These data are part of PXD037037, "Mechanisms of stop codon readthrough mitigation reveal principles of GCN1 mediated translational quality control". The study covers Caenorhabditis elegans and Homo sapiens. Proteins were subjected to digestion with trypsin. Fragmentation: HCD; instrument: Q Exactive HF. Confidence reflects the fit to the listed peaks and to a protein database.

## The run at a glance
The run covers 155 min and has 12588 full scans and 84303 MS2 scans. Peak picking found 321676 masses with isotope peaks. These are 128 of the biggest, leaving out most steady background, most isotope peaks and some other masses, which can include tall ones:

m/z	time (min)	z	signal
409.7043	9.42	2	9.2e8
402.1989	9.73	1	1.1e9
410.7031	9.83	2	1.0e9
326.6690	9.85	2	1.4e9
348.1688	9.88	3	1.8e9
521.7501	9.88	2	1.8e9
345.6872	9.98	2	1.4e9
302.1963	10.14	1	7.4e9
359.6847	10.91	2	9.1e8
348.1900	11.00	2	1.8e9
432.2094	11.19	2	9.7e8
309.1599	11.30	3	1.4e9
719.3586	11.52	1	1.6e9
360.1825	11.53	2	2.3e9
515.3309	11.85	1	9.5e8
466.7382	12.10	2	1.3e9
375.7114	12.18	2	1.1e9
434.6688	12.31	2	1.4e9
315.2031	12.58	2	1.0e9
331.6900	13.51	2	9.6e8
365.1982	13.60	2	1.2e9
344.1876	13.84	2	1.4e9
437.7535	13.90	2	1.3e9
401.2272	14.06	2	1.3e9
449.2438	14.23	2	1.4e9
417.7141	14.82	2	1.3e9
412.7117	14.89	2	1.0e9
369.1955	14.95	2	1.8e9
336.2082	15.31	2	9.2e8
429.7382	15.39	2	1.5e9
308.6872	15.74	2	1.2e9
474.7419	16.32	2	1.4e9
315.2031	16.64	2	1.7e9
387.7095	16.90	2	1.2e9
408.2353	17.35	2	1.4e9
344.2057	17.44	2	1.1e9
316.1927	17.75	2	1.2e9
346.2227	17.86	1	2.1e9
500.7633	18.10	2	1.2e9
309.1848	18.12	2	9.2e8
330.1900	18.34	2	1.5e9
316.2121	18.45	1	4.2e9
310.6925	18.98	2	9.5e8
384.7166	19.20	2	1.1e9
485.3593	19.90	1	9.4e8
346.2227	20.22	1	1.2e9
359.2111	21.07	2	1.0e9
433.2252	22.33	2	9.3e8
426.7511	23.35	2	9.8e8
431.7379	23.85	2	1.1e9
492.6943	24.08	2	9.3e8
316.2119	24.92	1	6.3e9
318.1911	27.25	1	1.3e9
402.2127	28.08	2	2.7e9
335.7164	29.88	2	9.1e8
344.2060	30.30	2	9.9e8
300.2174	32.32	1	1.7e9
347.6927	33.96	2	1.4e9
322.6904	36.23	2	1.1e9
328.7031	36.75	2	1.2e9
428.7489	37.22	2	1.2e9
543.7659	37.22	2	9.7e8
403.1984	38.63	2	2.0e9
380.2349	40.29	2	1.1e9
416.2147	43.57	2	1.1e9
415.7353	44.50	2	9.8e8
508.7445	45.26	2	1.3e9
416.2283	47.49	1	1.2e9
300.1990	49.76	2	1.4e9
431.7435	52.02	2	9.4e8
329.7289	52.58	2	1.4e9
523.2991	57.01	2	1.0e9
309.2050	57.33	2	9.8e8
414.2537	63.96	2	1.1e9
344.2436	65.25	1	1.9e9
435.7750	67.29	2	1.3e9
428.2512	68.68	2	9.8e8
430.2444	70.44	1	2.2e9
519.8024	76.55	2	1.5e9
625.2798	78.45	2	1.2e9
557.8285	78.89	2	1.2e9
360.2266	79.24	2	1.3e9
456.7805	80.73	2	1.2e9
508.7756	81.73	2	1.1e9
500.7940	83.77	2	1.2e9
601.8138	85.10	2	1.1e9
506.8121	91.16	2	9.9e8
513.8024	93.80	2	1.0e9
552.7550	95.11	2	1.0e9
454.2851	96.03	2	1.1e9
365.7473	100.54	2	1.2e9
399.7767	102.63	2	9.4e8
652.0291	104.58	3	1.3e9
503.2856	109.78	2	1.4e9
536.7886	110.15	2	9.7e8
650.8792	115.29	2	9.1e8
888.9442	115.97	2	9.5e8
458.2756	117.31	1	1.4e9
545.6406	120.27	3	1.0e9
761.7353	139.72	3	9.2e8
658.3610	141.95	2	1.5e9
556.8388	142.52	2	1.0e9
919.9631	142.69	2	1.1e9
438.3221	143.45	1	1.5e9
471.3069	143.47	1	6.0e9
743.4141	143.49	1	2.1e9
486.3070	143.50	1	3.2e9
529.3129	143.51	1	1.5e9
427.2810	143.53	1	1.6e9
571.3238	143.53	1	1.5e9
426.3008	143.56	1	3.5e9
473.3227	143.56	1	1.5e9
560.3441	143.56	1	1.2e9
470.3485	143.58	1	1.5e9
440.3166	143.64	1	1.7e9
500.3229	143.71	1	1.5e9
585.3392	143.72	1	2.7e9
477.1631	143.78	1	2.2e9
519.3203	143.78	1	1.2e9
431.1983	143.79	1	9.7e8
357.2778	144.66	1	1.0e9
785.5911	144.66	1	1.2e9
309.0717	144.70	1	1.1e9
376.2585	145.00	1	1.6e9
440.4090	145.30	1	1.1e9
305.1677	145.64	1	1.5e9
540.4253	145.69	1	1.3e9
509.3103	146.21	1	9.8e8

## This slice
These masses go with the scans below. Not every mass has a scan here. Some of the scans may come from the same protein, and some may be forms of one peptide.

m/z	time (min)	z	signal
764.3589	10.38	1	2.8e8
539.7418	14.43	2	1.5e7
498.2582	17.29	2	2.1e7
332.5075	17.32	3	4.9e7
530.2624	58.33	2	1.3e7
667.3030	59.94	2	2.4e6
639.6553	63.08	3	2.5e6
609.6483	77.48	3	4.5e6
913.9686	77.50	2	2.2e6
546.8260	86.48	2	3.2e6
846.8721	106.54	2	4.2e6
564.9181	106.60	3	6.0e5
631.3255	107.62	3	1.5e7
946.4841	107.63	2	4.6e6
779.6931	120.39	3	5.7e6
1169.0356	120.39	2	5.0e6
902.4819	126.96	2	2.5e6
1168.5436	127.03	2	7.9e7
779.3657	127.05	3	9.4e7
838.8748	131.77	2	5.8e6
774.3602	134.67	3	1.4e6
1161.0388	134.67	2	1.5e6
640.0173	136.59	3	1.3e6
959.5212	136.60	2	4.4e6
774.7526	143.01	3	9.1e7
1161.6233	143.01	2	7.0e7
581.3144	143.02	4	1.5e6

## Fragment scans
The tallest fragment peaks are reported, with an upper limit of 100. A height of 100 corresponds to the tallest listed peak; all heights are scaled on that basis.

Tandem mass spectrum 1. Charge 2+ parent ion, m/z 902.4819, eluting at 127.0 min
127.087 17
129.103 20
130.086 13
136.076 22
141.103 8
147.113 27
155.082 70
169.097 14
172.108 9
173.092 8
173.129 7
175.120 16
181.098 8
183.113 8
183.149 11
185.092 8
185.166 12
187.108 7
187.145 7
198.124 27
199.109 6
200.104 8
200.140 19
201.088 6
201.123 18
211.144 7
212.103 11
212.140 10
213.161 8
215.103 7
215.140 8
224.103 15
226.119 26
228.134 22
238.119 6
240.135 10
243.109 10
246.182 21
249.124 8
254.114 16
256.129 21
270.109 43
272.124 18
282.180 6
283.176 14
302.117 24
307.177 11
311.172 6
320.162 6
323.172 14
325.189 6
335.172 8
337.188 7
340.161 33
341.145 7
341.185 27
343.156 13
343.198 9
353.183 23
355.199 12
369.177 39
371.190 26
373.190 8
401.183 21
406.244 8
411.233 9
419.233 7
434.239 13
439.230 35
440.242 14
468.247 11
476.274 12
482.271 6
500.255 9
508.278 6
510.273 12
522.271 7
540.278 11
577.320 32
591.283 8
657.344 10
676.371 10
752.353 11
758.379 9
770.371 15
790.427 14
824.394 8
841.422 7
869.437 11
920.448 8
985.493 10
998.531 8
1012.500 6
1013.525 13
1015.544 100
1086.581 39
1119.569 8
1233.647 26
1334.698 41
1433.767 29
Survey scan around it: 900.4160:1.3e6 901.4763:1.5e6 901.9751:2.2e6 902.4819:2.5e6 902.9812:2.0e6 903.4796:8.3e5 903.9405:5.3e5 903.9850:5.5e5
Ions assigned: nothing assigned
Shortlist: no reliable match

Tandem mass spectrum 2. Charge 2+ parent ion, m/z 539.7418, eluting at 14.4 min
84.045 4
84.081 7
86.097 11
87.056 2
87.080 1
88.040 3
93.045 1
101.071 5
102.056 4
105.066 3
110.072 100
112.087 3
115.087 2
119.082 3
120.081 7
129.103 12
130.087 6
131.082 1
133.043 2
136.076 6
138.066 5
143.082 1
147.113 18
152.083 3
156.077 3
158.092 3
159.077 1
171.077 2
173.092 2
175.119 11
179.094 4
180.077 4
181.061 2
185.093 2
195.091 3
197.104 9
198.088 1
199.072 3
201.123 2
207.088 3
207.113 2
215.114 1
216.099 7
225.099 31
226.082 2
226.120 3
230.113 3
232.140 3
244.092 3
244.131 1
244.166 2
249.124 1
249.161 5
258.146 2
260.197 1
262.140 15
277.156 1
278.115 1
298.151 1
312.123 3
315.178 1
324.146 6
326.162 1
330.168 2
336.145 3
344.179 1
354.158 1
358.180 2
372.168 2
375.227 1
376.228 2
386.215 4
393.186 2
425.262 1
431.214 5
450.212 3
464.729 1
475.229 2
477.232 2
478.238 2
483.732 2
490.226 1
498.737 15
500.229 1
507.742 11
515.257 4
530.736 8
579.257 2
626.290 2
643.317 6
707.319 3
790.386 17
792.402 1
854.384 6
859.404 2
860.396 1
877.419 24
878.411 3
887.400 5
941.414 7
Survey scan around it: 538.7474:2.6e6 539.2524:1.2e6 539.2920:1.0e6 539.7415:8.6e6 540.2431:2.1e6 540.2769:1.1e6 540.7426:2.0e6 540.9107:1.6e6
Ions assigned:
- 175.12: y1
- 232.14: y2
- 450.21: y4
- 579.26: y5
- 707.32: y6
- 354.16: y6^2
- 854.38: y7
- 941.41: y8
- 225.10: b2
- 372.17: b3
- 500.23: b4
- 158.09: y1-17
- 215.11: y2-17
- 315.18: y3-64
- 386.22: y4-64
- 515.26: y5-64
- 643.32: y6-64
- 790.39: y7-64
- 877.42: y8-64
- 207.09: b2-18
- 197.10: a2
- 507.74: p-64^2
- 530.74: p-18^2
- 84.05: imm. E-18
- 101.07: imm. Q
- 102.06: imm. E
- 110.07: imm. H
- 112.09: imm. R-17
- 120.08: imm. F
Shortlist:
1. HSFQEAM(+15.99)GR (99%)
Source protein: Probable isocitrate dehydrogenase [NAD] subunit beta, mitochondrial (idhb-1, Q93353)

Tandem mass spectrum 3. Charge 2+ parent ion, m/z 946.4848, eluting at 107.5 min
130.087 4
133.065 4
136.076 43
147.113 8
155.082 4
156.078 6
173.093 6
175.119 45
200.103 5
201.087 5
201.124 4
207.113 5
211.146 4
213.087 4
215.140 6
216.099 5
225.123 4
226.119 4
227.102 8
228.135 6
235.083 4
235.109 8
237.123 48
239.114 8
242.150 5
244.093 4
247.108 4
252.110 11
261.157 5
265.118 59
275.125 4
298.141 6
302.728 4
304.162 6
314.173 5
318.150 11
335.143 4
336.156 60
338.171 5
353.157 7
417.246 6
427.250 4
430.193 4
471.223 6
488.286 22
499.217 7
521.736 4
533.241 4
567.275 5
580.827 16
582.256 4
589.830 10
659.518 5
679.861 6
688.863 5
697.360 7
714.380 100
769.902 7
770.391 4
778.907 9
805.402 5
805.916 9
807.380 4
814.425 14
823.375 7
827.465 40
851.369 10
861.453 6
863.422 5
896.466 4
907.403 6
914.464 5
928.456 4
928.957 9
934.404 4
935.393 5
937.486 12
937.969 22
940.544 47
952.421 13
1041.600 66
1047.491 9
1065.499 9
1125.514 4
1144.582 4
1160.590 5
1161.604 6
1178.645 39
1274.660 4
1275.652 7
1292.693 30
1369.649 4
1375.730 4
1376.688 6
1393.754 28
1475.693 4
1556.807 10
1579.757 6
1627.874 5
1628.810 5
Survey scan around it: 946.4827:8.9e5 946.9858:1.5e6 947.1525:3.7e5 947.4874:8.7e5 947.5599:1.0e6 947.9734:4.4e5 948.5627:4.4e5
Ions assigned:
- 175.12: y1
- 304.16: y2
- 417.25: y3
- 488.29: y4
- 714.38: y6
- 827.47: y7
- 940.54: y8
- 1041.60: y9
- 1178.65: y10
- 589.83: y10^2
- 1292.69: y11
- 1393.75: y12
- 1556.81: y13
- 778.91: y13^2
- 814.43: y14^2
- 265.12: b2
- 336.16: b3
- 499.22: b4
- 851.37: b7
- 952.42: b8
- 1065.50: b9
- 1275.65: b11
- 697.36: y6-17
- 580.83: y10-18^2
- 1375.73: y12-18
- 688.86: y12-17^2
- 769.90: y13-18^2
- 770.39: y13-17^2
- 805.92: y14-17^2
- 247.11: b2-18
- 318.15: b3-18
- 582.26: b5-18
- 934.40: b8-18
- 935.39: b8-17
- 1047.49: b9-18
- 1160.59: b10-18
- 237.12: a2
- 471.22: a4
- 823.38: a7
- 937.49: p-18^2
- 937.97: p-17^2
- 173.09: EA-28 internal
- 201.09: EA internal
- 207.11: YA-28 internal
- 211.15: LP internal
- 215.14: TL internal
- 216.10: TN internal
- 227.10: PE internal
- 235.11: YA internal
- 239.11: HT internal
- 252.11: NH internal
- 298.14: PEA internal
- 314.17: EAL internal
- 353.16: TNH internal
- 136.08: imm. Y
Shortlist:
1. TYAYTNHTLLPEALER (99%)
Source protein: Alpha-1,4 glucan phosphorylase (pygl-1, Q9N5U1)

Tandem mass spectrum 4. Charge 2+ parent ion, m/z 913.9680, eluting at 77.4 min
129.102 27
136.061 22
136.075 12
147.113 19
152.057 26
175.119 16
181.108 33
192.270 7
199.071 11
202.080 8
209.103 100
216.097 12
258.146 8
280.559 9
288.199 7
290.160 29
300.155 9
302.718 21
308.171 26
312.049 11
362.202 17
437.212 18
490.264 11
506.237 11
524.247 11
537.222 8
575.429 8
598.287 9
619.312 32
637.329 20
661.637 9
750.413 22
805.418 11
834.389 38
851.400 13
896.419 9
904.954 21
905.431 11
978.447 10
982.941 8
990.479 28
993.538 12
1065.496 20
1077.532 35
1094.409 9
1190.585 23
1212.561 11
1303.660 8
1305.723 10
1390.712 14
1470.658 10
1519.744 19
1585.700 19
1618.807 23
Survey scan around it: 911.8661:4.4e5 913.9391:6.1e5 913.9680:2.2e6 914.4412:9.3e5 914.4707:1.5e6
Ions assigned:
- 147.11: y1
- 362.20: y3
- 490.26: y4
- 619.31: y5
- 834.39: y7
- 990.48: y9
- 1077.53: y10
- 1190.59: y11
- 1303.66: y12
- 1390.71: y13
- 1519.74: y14
- 1618.81: y15
- 209.10: b2
- 308.17: b3
- 437.21: b4
- 524.25: b5
- 637.33: b6
- 750.41: b7
- 993.54: b10
- 129.10: y1-18
- 258.15: y2-17
- 290.16: b3-18
- 506.24: b5-18
- 181.11: a2
- 904.95: p-18^2
- 216.10: SQ internal
- 300.16: AVE internal
Shortlist:
1. HAVESLLSGVSQEQSQK (99%)
Source protein: Retinol dehydrogenase 12-like (dhs-1, P91013)

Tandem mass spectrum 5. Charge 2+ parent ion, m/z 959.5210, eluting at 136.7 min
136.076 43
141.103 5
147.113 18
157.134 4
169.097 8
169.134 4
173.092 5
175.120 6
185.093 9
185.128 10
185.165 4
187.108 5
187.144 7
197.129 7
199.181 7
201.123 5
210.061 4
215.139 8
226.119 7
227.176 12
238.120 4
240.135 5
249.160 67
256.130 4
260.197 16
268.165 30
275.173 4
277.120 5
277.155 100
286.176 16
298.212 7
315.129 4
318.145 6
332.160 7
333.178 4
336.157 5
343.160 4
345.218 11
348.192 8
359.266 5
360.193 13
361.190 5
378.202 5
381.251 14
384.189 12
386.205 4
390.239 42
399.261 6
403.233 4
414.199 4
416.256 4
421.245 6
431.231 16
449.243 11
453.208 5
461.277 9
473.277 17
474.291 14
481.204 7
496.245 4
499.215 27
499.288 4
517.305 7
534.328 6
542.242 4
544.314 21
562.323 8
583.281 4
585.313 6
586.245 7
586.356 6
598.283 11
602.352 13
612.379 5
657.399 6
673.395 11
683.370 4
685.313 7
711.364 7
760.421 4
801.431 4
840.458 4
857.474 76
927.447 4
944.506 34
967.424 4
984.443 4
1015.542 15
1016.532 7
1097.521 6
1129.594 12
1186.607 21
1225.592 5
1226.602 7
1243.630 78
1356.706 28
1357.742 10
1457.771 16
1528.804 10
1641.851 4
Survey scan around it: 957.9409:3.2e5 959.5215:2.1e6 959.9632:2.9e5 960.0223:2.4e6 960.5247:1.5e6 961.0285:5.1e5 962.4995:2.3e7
Ions assigned:
- 147.11: y1
- 260.20: y2
- 359.27: y3
- 474.29: y4
- 602.35: y5
- 673.40: y6
- 760.42: y7
- 857.47: y8
- 944.51: y9
- 1015.54: y10
- 1129.59: y11
- 1186.61: y12
- 1243.63: y13
- 1356.71: y14
- 1457.77: y15
- 1528.80: y16
- 277.16: b2
- 390.24: b3
- 461.28: b4
- 562.32: b5
- 1226.60: y13-17
- 544.31: b5-18
- 657.40: b6-18
- 249.16: a2
- 534.33: a5
- 157.13: LA-28 internal
- 173.09: AT internal
- 185.09: SP internal
- 185.13: LA internal
- 187.14: TL-28 internal
- 197.13: TL-18 internal
- 199.18: LL-28 internal
- 215.14: TL internal
- 227.18: LL internal
- 238.12: ASP-18 internal
- 256.13: ASP internal
- 268.17: LAT-18 internal
- 286.18: LAT internal
- 298.21: LLA internal
- 315.13: AQD internal
- 343.16: QDV internal
- 384.19: PSAQ internal
- 399.26: LLAT internal
- 414.20: AQDV internal
- 499.22: PSAQD internal
- 598.28: PSAQDV internal
- 136.08: imm. Y
Shortlist:
1. YLLATLGGNASPSAQDVLK (99%)
Source protein: Large ribosomal subunit protein P2 (rplp-2.1, O01504)

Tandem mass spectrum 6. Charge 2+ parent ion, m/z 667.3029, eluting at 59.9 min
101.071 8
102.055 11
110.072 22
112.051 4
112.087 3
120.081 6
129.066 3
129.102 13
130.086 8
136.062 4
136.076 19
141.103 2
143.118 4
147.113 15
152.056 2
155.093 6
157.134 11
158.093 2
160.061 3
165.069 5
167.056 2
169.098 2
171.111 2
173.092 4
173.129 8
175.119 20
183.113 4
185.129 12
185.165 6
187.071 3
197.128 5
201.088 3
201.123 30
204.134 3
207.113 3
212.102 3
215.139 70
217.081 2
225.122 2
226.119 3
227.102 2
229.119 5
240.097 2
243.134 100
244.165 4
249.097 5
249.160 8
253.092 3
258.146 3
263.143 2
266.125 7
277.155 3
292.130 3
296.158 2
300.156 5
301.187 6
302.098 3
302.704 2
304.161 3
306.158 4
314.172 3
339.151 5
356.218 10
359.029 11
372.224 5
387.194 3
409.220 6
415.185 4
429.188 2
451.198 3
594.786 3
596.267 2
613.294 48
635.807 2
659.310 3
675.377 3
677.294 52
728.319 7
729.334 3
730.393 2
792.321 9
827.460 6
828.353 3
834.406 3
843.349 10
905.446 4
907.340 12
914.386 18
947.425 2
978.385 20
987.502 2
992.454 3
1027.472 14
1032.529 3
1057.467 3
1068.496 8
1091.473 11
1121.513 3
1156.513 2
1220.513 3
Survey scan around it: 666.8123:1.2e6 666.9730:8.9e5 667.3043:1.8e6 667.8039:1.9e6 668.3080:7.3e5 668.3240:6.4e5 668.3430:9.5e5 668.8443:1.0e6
Ions assigned:
- 175.12: y1
- 304.16: y2
- 451.20: y3
- 677.29: y5
- 339.15: y5^2
- 792.32: y6
- 907.34: y7
- 978.39: y8
- 1091.47: y9
- 1220.51: y10
- 243.13: b2
- 356.22: b3
- 158.09: y1-17
- 613.29: y5-64
- 728.32: y6-64
- 843.35: y7-64
- 914.39: y8-64
- 1027.47: y9-64
- 1156.51: y10-64
- 225.12: b2-18
- 215.14: a2
- 300.16: IAD internal
- 302.10: ADD internal
- 314.17: EIA internal
- 415.19: IADD internal
- 102.06: imm. E
- 112.09: imm. R-17
Shortlist:
1. IEIADDPEM(+15.99)ER (99%)
Source protein: LIM and SH3 domain protein F42H10.3 (F42H10.3, P34416)

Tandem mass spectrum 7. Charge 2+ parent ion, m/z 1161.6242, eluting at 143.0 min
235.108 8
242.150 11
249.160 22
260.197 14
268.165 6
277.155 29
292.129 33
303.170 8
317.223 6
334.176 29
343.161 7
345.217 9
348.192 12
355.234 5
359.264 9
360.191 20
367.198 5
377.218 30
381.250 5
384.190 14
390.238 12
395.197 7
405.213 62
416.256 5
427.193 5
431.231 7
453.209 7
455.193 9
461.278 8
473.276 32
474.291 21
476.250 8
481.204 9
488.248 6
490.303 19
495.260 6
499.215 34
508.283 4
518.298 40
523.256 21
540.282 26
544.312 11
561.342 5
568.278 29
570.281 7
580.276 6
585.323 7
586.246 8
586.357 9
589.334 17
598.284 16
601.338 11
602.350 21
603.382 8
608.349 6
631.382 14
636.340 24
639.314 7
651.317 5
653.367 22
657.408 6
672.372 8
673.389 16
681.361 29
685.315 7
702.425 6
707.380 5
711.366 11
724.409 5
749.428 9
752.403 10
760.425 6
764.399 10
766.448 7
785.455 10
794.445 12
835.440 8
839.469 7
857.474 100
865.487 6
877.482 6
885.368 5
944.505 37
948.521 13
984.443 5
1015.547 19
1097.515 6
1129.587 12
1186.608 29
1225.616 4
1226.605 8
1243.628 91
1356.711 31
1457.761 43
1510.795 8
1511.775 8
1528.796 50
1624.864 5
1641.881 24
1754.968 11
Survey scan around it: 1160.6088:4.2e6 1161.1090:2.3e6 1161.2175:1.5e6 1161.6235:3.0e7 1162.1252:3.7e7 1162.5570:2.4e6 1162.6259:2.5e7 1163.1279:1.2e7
Relative to scan 5, this peptide measures about 404.21 Da heavier. Shared peaks include scan 5's y9, y10, y11, y12, y13, y14, y15 and y16. Moved by the same mass: scan 5's b3 to 794.45 (b7 here), b4 to 865.49 (b8 here).
Ions assigned:
- 260.20: y2
- 359.26: y3
- 474.29: y4
- 602.35: y5
- 673.39: y6
- 760.43: y7
- 857.47: y8
- 944.51: y9
- 1015.55: y10
- 1129.59: y11
- 1186.61: y12
- 1243.63: y13
- 1356.71: y14
- 1457.76: y15
- 1528.80: y16
- 1641.88: y17
- 1754.97: y18
- 277.16: b2
- 334.18: b3
- 405.21: b4
- 568.28: b5
- 681.36: b6
- 794.45: b7
- 865.49: b8
- 585.32: y5-17
- 839.47: y8-18
- 1225.62: y13-18
- 1226.61: y13-17
- 1510.80: y16-18
- 1511.78: y16-17
- 1624.86: y17-17
- 948.52: b9-18
- 249.16: a2
- 377.22: a4
- 540.28: a5
- 653.37: a6
- 766.45: a7
- 235.11: AY internal
- 242.15: LGA internal
- 292.13: GAY internal
- 343.16: QDV internal
- 348.19: AYL internal
- 384.19: PSAQ internal
- 390.24: YLL internal
- 461.28: AYLL internal
- 499.22: PSAQD internal
- 598.28: PSAQDV internal
Shortlist:
1. YLGAYLLATLGGNASPSAQDVLK (99%)
Source protein: Large ribosomal subunit protein P2 (rplp-2.1, O01504)

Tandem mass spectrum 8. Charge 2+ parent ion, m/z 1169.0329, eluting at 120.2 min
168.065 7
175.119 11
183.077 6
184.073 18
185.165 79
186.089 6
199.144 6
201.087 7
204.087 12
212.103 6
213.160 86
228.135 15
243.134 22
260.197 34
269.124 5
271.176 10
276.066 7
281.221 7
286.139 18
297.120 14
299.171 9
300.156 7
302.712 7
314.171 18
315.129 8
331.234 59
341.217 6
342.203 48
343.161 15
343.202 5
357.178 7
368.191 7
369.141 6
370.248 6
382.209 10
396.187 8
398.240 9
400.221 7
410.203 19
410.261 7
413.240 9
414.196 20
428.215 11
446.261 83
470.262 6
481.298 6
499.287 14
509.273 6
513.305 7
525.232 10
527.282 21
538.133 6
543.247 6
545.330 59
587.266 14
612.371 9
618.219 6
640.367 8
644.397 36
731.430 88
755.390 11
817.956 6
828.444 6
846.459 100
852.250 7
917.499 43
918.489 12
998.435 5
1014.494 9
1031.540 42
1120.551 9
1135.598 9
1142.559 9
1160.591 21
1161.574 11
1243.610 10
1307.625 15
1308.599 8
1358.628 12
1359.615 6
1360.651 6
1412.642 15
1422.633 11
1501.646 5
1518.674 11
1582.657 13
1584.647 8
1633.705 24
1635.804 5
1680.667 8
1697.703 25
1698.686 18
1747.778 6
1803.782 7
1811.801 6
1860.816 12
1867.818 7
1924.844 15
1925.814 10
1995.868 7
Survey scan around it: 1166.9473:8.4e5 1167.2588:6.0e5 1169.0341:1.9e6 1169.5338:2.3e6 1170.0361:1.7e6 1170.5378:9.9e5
Ions assigned:
- 260.20: y2
- 331.23: y3
- 446.26: y4
- 545.33: y5
- 644.40: y6
- 731.43: y7
- 846.46: y8
- 917.50: y9
- 1031.54: y10
- 1160.59: y11
- 1307.63: y12
- 1422.63: y13
- 1582.66: y14
- 1697.70: y15
- 1867.82: y17
- 1924.84: y18
- 1995.87: y19
- 998.44: y19^2
- 213.16: b2
- 342.20: b3
- 413.24: b4
- 470.26: b5
- 527.28: b6
- 640.37: b7
- 755.39: b8
- 828.44: y8-18
- 1142.56: y11-18
- 1243.61: y12-64
- 1518.67: y14-64
- 1633.71: y15-64
- 1680.67: y15-17
- 509.27: b6-18
- 185.17: a2
- 499.29: a6
- 612.37: a7
- 183.08: EA-18 internal
- 186.09: NA internal
- 199.14: VV internal
- 201.09: EA internal
- 228.14: GGL internal
- 243.13: LE internal
- 276.07: DC(+57.02) internal
- 286.14: GLD internal
- 297.12: ENA-18 internal
- 299.17: AGGL internal
- 300.16: DAL internal
- 314.17: LEA internal
- 315.13: ENA internal
- 343.16: GGLD internal
Shortlist:
1. VLEAGGLDC(+57.02)DM(+15.99)ENAN(+0.98)SVVDALK (99%)
Source protein: Large ribosomal subunit protein P2 (rplp-2.1, O01504)

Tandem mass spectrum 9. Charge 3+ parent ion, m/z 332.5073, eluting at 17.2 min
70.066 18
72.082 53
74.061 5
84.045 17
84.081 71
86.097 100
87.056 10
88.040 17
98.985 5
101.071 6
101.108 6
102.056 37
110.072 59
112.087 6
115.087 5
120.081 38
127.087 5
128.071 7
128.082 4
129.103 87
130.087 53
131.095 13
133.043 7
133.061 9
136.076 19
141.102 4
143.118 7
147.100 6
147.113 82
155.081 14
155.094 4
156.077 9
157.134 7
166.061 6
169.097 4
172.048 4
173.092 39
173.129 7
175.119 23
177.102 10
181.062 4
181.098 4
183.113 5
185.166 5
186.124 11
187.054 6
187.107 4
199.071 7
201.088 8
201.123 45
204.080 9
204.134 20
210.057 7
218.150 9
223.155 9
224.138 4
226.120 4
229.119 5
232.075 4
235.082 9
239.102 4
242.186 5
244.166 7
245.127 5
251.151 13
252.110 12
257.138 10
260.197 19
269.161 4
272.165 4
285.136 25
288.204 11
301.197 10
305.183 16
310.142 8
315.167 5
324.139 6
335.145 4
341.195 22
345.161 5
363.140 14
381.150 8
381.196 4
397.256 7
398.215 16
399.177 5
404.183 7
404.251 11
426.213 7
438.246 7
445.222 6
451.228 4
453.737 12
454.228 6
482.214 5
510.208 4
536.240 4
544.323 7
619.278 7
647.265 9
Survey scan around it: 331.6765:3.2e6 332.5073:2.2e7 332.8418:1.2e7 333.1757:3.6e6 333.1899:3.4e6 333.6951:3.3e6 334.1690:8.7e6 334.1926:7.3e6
Ions assigned:
- 147.11: y1
- 74.06: y1^2
- 260.20: y2
- 397.26: y3
- 544.32: y4
- 341.20: y5^2
- 398.22: y6^2
- 201.09: b2
- 129.10: y1-18
- 130.09: y1-17
- 242.19: y2-18
- 453.74: y7-18^2
- 454.23: y7-17^2
- 173.09: a2
- 363.14: ENH-18 internal
- 381.15: ENH internal
- 399.18: NHF internal
- 536.24: NHFH internal
- 84.05: imm. E-18
- 84.08: imm. K-17
- 86.10: imm. L/I
- 87.06: imm. N
- 101.11: imm. K
- 102.06: imm. E
- 110.07: imm. H
- 120.08: imm. F
Shortlist:
1. AENHFHLK (99%)
Source protein: Alpha-1,4 glucan phosphorylase (pygl-1, Q9N5U1)

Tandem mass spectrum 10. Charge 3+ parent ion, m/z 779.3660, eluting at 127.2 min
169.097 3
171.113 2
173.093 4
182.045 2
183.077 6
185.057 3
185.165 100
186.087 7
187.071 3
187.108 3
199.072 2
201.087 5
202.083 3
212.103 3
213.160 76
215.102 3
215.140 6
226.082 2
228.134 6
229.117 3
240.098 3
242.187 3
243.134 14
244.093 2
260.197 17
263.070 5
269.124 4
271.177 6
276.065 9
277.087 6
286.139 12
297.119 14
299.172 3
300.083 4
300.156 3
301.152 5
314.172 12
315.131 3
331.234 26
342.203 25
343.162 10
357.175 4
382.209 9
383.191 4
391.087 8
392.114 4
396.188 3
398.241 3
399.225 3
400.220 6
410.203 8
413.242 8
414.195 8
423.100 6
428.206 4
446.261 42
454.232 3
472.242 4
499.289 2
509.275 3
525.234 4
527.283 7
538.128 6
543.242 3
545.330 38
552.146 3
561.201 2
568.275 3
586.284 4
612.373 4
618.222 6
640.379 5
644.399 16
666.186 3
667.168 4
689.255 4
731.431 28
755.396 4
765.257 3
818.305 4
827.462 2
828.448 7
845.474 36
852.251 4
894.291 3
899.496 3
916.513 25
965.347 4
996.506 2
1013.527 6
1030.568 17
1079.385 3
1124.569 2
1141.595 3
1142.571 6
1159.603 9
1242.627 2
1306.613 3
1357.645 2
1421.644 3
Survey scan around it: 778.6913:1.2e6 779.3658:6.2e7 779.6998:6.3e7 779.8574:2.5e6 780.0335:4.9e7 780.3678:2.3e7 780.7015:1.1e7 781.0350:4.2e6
Relative to scan 8, this peptide measures about 0.98 Da lighter. Shared peaks include that scan's b6, b8, y2, y3, y4, y5, y6 and y7. Shifted by that mass: scan 8's y8 to 845.47, y9 to 916.51, y11 to 1159.60.
Ions assigned:
- 260.20: y2
- 331.23: y3
- 446.26: y4
- 545.33: y5
- 644.40: y6
- 731.43: y7
- 845.47: y8
- 916.51: y9
- 1159.60: y11
- 213.16: b2
- 342.20: b3
- 413.24: b4
- 527.28: b6
- 755.40: b8
- 242.19: y2-18
- 827.46: y8-18
- 828.45: y8-17
- 1013.53: y10-17
- 1141.60: y11-18
- 1142.57: y11-17
- 1242.63: y12-64
- 509.28: b6-18
- 185.17: a2
- 499.29: a6
- 169.10: SV-18 internal
- 171.11: GL internal
- 173.09: EA-28 internal
- 183.08: EA-18 internal
- 186.09: NA internal
- 187.07: DA internal
- 187.11: SV internal
- 201.09: EA internal
- 202.08: NS internal
- 215.10: VD internal
- 215.14: LE-28 internal
- 226.08: EN-18 internal
- 228.13: GGL internal
- 229.12: LD internal
- 243.13: LE internal
- 244.09: EN internal
- 263.07: DM(+15.99) internal
- 276.07: DC(+57.02) internal
- 277.09: M(+15.99)E internal
- 286.14: GLD internal
- 297.12: ENA-18 internal
- 299.17: AGGL internal
- 300.16: DAL internal
- 301.15: NSV internal
- 314.17: LEA internal
- 315.13: ENA internal
- 343.16: GGLD internal
- 392.11: DM(+15.99)E internal
- 399.23: VDAL internal
- 400.22: NSVV internal
- 423.10: C(+57.02)DM(+15.99) internal
- 538.13: DC(+57.02)DM(+15.99) internal
- 552.15: C(+57.02)DM(+15.99)E internal
Shortlist:
1. VLEAGGLDC(+57.02)DM(+15.99)ENANSVVDALK (99%)
Source protein: Large ribosomal subunit protein P2 (rplp-2.1, O01504)

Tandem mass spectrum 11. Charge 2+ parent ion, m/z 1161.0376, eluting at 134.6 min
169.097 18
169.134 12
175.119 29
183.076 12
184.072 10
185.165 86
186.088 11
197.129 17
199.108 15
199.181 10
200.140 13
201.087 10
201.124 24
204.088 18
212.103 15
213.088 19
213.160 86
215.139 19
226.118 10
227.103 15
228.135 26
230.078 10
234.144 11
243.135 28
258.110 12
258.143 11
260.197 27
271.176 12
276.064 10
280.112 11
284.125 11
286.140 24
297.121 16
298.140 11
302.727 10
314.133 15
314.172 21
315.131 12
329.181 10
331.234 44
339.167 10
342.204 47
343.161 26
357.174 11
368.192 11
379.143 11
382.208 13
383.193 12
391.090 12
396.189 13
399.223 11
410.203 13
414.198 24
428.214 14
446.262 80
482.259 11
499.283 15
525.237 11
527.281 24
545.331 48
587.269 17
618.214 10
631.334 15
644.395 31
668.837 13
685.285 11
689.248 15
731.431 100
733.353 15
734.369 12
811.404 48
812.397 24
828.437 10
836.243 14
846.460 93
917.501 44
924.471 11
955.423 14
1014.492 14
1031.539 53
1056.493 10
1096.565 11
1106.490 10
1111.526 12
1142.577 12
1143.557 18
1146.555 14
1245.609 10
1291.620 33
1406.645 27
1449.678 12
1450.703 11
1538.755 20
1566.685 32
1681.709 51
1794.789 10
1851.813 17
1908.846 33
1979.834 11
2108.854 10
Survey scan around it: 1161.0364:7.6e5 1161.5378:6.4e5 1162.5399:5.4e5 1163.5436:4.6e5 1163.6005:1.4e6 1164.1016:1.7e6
Relative to scan 8, the neutral mass is about 15.99 Da lighter. Recurring here: that scan's y3, y4, y5, y6, y7, y8, y9 and y10. Shifted by that mass: scan 8's y12 to 1291.62, y13 to 1406.65, y14 to 1566.69, y15 to 1681.71, y17 to 1851.81.
Ions assigned:
- 260.20: y2
- 331.23: y3
- 446.26: y4
- 545.33: y5
- 644.40: y6
- 731.43: y7
- 846.46: y8
- 917.50: y9
- 1031.54: y10
- 1291.62: y12
- 1406.65: y13
- 1566.69: y14
- 1681.71: y15
- 1794.79: y16
- 1851.81: y17
- 1908.85: y18
- 213.16: b2
- 342.20: b3
- 527.28: b6
- 828.44: y8-18
- 1142.58: y11-18
- 1143.56: y11-17
- 185.17: a2
- 183.08: EA-18 internal
- 186.09: NA internal
- 201.09: EA internal
- 215.14: LE-28 internal
- 228.14: GGL internal
- 243.14: LE internal
- 258.11: EAG internal
- 276.06: DC(+57.02) internal
- 286.14: GLD internal
- 297.12: ENA-18 internal
- 314.17: LEA internal
- 315.13: ENA internal
- 343.16: GGLD internal
- 391.09: DC(+57.02)D internal
- 399.22: VDAL internal
Shortlist:
1. VLEAGGLDC(+57.02)DMENAN(+0.98)SVVDALK (99%)
Source protein: Large ribosomal subunit protein P2 (rplp-2.1, O01504)

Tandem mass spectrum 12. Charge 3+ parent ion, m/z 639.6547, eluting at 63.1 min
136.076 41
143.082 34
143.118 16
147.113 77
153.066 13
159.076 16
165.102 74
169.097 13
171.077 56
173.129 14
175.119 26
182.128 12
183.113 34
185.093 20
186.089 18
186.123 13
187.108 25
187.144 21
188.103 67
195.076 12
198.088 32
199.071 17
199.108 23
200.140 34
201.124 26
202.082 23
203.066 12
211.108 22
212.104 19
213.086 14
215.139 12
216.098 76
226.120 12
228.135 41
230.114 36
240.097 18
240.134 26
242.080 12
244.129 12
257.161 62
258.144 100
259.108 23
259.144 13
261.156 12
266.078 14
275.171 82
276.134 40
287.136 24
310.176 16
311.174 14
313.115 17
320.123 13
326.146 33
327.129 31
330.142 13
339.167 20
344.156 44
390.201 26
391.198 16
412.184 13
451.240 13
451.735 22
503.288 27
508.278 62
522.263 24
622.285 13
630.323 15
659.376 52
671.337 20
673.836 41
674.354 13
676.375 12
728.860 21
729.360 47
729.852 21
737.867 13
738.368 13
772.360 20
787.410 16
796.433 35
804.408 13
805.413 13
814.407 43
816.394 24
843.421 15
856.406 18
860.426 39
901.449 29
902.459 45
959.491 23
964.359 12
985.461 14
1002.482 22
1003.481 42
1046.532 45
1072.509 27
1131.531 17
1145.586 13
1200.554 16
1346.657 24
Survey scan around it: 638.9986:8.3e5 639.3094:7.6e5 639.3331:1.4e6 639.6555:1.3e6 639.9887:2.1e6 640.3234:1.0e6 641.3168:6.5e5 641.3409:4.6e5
Ions assigned:
- 147.11: y1
- 275.17: y2
- 390.20: y3
- 503.29: y4
- 659.38: y6
- 796.43: y7
- 959.49: y8
- 1046.53: y9
- 1145.59: y10
- 630.32: y11^2
- 1346.66: y12
- 673.84: y12^2
- 737.87: y13^2
- 787.41: y14^2
- 216.10: b2
- 344.16: b3
- 772.36: b7
- 257.16: y2-18
- 258.14: y2-17
- 728.86: y13-18^2
- 729.36: y13-17^2
- 198.09: b2-18
- 199.07: b2-17
- 326.15: b3-18
- 327.13: b3-17
- 188.10: a2
- 330.14: QSN internal
- 136.08: imm. Y
- 738.37: y13^2+i
Shortlist:
1. NTQVQSNVSYHGVLDQK (99%)
Source protein: LIM and SH3 domain protein F42H10.3 (F42H10.3, P34416)

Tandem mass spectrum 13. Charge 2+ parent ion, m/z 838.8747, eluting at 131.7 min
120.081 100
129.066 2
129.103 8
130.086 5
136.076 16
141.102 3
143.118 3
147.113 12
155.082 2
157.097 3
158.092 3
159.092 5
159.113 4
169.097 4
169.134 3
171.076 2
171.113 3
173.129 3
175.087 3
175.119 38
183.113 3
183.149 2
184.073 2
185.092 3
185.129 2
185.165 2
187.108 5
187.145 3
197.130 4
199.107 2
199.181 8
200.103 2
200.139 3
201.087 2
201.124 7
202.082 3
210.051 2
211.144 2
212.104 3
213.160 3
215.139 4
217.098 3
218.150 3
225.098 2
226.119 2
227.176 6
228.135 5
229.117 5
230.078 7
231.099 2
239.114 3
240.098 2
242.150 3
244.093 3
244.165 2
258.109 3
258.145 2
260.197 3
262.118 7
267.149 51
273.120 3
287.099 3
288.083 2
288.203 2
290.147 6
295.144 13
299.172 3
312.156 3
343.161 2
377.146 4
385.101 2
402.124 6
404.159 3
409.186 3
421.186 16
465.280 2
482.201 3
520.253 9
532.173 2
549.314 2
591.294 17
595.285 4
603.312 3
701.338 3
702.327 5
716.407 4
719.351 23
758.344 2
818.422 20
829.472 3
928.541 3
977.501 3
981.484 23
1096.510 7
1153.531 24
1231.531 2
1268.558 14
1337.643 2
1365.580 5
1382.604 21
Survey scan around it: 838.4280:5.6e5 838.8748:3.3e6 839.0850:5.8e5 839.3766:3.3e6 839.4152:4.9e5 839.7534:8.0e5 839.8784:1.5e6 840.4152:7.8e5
Ions assigned:
- 175.12: y1
- 290.15: y2
- 421.19: y3
- 520.25: y4
- 591.29: y5
- 719.35: y6
- 818.42: y7
- 981.48: y8
- 1096.51: y9
- 1153.53: y10
- 1268.56: y11
- 1382.60: y12
- 295.14: b2
- 409.19: b3
- 158.09: y1-17
- 273.12: y2-17
- 404.16: y3-17
- 701.34: y6-18
- 702.33: y6-17
- 1365.58: y12-17
- 267.15: a2
- 143.12: AV-28 internal
- 171.11: AV internal
- 200.10: QA internal
- 200.14: VQ-28 internal
- 202.08: ND-28 internal
- 228.14: VQ internal
- 230.08: ND internal
- 262.12: FN internal
- 287.10: NDG internal
- 288.08: DGD internal
- 299.17: VQA internal
- 377.15: FND internal
- 402.12: NDGD internal
- 120.08: imm. F
- 136.08: imm. Y
Shortlist:
1. FFNDGDYVQAVMDR (99%)
Source protein: Alpha-1,4 glucan phosphorylase (pygl-1, Q9N5U1)

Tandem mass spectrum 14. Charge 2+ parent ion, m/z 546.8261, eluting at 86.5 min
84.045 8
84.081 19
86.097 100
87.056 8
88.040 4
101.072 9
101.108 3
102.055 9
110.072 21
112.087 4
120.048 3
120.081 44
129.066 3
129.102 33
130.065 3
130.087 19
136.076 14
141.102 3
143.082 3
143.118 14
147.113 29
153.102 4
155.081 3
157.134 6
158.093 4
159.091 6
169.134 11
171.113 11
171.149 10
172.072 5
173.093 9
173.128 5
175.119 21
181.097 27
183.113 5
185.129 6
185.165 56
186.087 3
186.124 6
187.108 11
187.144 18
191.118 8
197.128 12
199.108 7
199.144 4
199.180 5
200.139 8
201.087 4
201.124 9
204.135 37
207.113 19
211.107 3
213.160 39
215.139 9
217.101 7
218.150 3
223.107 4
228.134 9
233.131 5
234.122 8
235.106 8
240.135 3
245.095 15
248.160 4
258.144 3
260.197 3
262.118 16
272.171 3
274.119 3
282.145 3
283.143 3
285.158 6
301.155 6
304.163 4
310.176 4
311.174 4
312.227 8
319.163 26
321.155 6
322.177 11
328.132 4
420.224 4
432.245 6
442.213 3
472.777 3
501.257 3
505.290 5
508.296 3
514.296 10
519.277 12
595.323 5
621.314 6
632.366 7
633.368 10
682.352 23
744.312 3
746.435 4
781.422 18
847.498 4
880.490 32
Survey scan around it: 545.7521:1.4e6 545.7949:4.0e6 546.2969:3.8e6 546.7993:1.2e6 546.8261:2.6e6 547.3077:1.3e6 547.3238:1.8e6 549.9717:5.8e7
Ions assigned:
- 175.12: y1
- 595.32: y5
- 682.35: y6
- 781.42: y7
- 880.49: y8
- 213.16: b2
- 312.23: b3
- 158.09: y1-17
- 321.16: y2-17
- 185.17: a2
- 240.14: SGL-18 internal
- 258.14: SGL internal
- 86.10: imm. L/I
- 112.09: imm. R-17
- 136.08: imm. Y
Shortlist:
1. VIVVSSGLYR (99%)
Source protein: Retinol dehydrogenase 12-like (dhs-1, P91013)

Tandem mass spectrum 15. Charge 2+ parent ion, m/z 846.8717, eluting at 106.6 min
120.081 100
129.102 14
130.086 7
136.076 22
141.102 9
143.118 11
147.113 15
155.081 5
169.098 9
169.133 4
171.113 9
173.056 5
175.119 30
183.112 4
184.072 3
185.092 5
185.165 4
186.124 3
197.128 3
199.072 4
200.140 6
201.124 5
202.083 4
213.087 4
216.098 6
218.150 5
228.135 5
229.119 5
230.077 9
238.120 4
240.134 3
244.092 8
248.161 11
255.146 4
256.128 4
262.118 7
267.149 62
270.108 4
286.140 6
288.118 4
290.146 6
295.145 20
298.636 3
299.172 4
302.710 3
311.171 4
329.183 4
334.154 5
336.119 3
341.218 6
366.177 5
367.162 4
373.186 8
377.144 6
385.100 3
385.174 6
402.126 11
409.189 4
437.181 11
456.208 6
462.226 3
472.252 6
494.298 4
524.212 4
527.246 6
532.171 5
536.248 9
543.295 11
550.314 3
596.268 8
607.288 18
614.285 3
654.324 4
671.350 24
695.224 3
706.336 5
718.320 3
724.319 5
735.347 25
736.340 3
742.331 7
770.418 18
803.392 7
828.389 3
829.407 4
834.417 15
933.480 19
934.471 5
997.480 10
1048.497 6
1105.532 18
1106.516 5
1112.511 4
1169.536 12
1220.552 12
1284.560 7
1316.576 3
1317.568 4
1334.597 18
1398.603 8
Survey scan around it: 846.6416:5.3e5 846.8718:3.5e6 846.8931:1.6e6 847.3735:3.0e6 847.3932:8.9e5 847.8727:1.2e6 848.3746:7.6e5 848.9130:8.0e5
Relative to scan 13, the neutral mass is about 15.99 Da heavier. Recurring here: that scan's b2, b3, y1 and y2. Shifted by that mass: scan 13's y3 to 437.18, y4 to 536.25, y5 to 607.29, y6 to 735.35, y7 to 834.42.
Ions assigned:
- 175.12: y1
- 290.15: y2
- 437.18: y3
- 536.25: y4
- 607.29: y5
- 735.35: y6
- 834.42: y7
- 997.48: y8
- 1112.51: y9
- 1169.54: y10
- 1284.56: y11
- 1398.60: y12
- 295.15: b2
- 409.19: b3
- 524.21: b4
- 373.19: y3-64
- 472.25: y4-64
- 671.35: y6-64
- 718.32: y6-17
- 770.42: y7-64
- 933.48: y8-64
- 1105.53: y10-64
- 1220.55: y11-64
- 1334.60: y12-64
- 267.15: a2
- 143.12: AV-28 internal
- 171.11: AV internal
- 173.06: DG internal
- 200.14: VQ-28 internal
- 202.08: ND-28 internal
- 228.14: VQ internal
- 230.08: ND internal
- 262.12: FN internal
- 299.17: VQA internal
- 336.12: GDY internal
- 377.14: FND internal
- 402.13: NDGD internal
- 120.08: imm. F
- 136.08: imm. Y
Shortlist:
1. FFNDGDYVQAVM(+15.99)DR (99%)
Source protein: Alpha-1,4 glucan phosphorylase (pygl-1, Q9N5U1)

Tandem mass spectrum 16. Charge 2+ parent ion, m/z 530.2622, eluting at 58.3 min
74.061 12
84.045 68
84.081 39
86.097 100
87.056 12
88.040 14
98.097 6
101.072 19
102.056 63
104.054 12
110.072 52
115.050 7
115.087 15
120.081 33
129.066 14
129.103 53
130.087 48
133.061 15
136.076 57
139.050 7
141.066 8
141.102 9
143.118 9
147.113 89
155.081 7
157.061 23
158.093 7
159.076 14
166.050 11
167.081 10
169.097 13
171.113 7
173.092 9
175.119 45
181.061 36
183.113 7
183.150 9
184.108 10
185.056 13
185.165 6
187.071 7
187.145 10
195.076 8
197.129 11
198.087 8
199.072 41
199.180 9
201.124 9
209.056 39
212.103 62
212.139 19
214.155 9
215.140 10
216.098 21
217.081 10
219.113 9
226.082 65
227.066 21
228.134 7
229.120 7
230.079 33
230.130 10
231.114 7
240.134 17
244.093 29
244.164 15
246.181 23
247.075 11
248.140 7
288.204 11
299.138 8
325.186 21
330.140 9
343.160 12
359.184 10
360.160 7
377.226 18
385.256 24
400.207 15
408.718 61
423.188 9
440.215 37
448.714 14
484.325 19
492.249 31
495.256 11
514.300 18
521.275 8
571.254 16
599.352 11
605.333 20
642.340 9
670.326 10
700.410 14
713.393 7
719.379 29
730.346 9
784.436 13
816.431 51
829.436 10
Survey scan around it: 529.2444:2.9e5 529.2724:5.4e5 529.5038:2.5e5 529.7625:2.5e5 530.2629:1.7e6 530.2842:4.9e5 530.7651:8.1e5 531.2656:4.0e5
Ions assigned:
- 147.11: y1
- 246.18: y2
- 377.23: y3
- 492.25: y4
- 605.33: y5
- 719.38: y6
- 816.43: y7
- 408.72: y7^2
- 244.09: b2
- 129.10: y1-18
- 130.09: y1-17
- 400.21: y7-17^2
- 226.08: b2-18
- 227.07: b2-17
- 102.06: a1
- 216.10: a2
- 325.19: PNI internal
- 343.16: NID internal
- 360.16: IDM internal
- 440.22: PNID internal
- 571.25: PNIDM internal
- 670.33: PNIDMV internal
- 84.05: imm. E-18
- 84.08: imm. K-17
- 86.10: imm. L/I
- 87.06: imm. N
- 88.04: imm. D
- 104.05: imm. M
Shortlist:
1. ENPNIDMVK (99%)
Source protein: Alpha-1,4 glucan phosphorylase (pygl-1, Q9N5U1)

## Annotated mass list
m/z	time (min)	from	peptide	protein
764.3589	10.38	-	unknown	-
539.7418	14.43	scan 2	HSFQEAM(+15.99)GR	idhb-1
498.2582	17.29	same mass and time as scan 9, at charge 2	AENHFHLK	pygl-1
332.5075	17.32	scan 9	AENHFHLK	pygl-1
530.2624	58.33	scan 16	ENPNIDMVK	pygl-1
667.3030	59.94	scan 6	IEIADDPEM(+15.99)ER	F42H10.3
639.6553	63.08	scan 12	NTQVQSNVSYHGVLDQK	F42H10.3
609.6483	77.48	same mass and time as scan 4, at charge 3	HAVESLLSGVSQEQSQK	dhs-1
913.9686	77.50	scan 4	HAVESLLSGVSQEQSQK	dhs-1
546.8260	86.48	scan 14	VIVVSSGLYR	dhs-1
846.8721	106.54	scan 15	FFNDGDYVQAVM(+15.99)DR	pygl-1
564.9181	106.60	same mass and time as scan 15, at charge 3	FFNDGDYVQAVM(+15.99)DR	pygl-1
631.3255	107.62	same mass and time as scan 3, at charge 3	TYAYTNHTLLPEALER	pygl-1
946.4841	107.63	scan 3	TYAYTNHTLLPEALER	pygl-1
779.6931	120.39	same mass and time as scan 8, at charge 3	VLEAGGLDC(+57.02)DM(+15.99)ENAN(+0.98)SVVDALK	rplp-2.1
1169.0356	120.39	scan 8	VLEAGGLDC(+57.02)DM(+15.99)ENAN(+0.98)SVVDALK	rplp-2.1
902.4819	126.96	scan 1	unknown	-
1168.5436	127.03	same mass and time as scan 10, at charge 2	VLEAGGLDC(+57.02)DM(+15.99)ENANSVVDALK	rplp-2.1
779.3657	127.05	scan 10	VLEAGGLDC(+57.02)DM(+15.99)ENANSVVDALK	rplp-2.1
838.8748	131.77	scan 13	FFNDGDYVQAVMDR	pygl-1
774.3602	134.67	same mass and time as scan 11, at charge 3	VLEAGGLDC(+57.02)DMENAN(+0.98)SVVDALK	rplp-2.1
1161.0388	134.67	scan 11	VLEAGGLDC(+57.02)DMENAN(+0.98)SVVDALK	rplp-2.1
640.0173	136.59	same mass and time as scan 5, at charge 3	YLLATLGGNASPSAQDVLK	rplp-2.1
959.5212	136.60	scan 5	YLLATLGGNASPSAQDVLK	rplp-2.1
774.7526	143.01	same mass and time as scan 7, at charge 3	YLGAYLLATLGGNASPSAQDVLK	rplp-2.1
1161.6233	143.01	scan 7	YLGAYLLATLGGNASPSAQDVLK	rplp-2.1
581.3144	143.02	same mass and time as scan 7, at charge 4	YLGAYLLATLGGNASPSAQDVLK	rplp-2.1

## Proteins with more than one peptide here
- Scans 3, 9, 13, 15 and 16: 4 peptides of Alpha-1,4 glucan phosphorylase (pygl-1, Q9N5U1). These scans cover residues 283-304, 406-421 and 630-638 of its 882 residues.
- Scans 4 and 14: 2 peptides of Retinol dehydrogenase 12-like (dhs-1, P91013). These scans cover residues 42-58 and 145-154 of its 323 residues.
- Scans 5, 7, 8, 10 and 11: 3 peptides of Large ribosomal subunit protein P2 (rplp-2.1, O01504). These scans cover residues 3-47 of its 107 residues.
- Scans 6 and 12: 2 peptides of LIM and SH3 domain protein F42H10.3 (F42H10.3, P34416). These scans cover residues 100-110 and 114-130 of its 335 residues.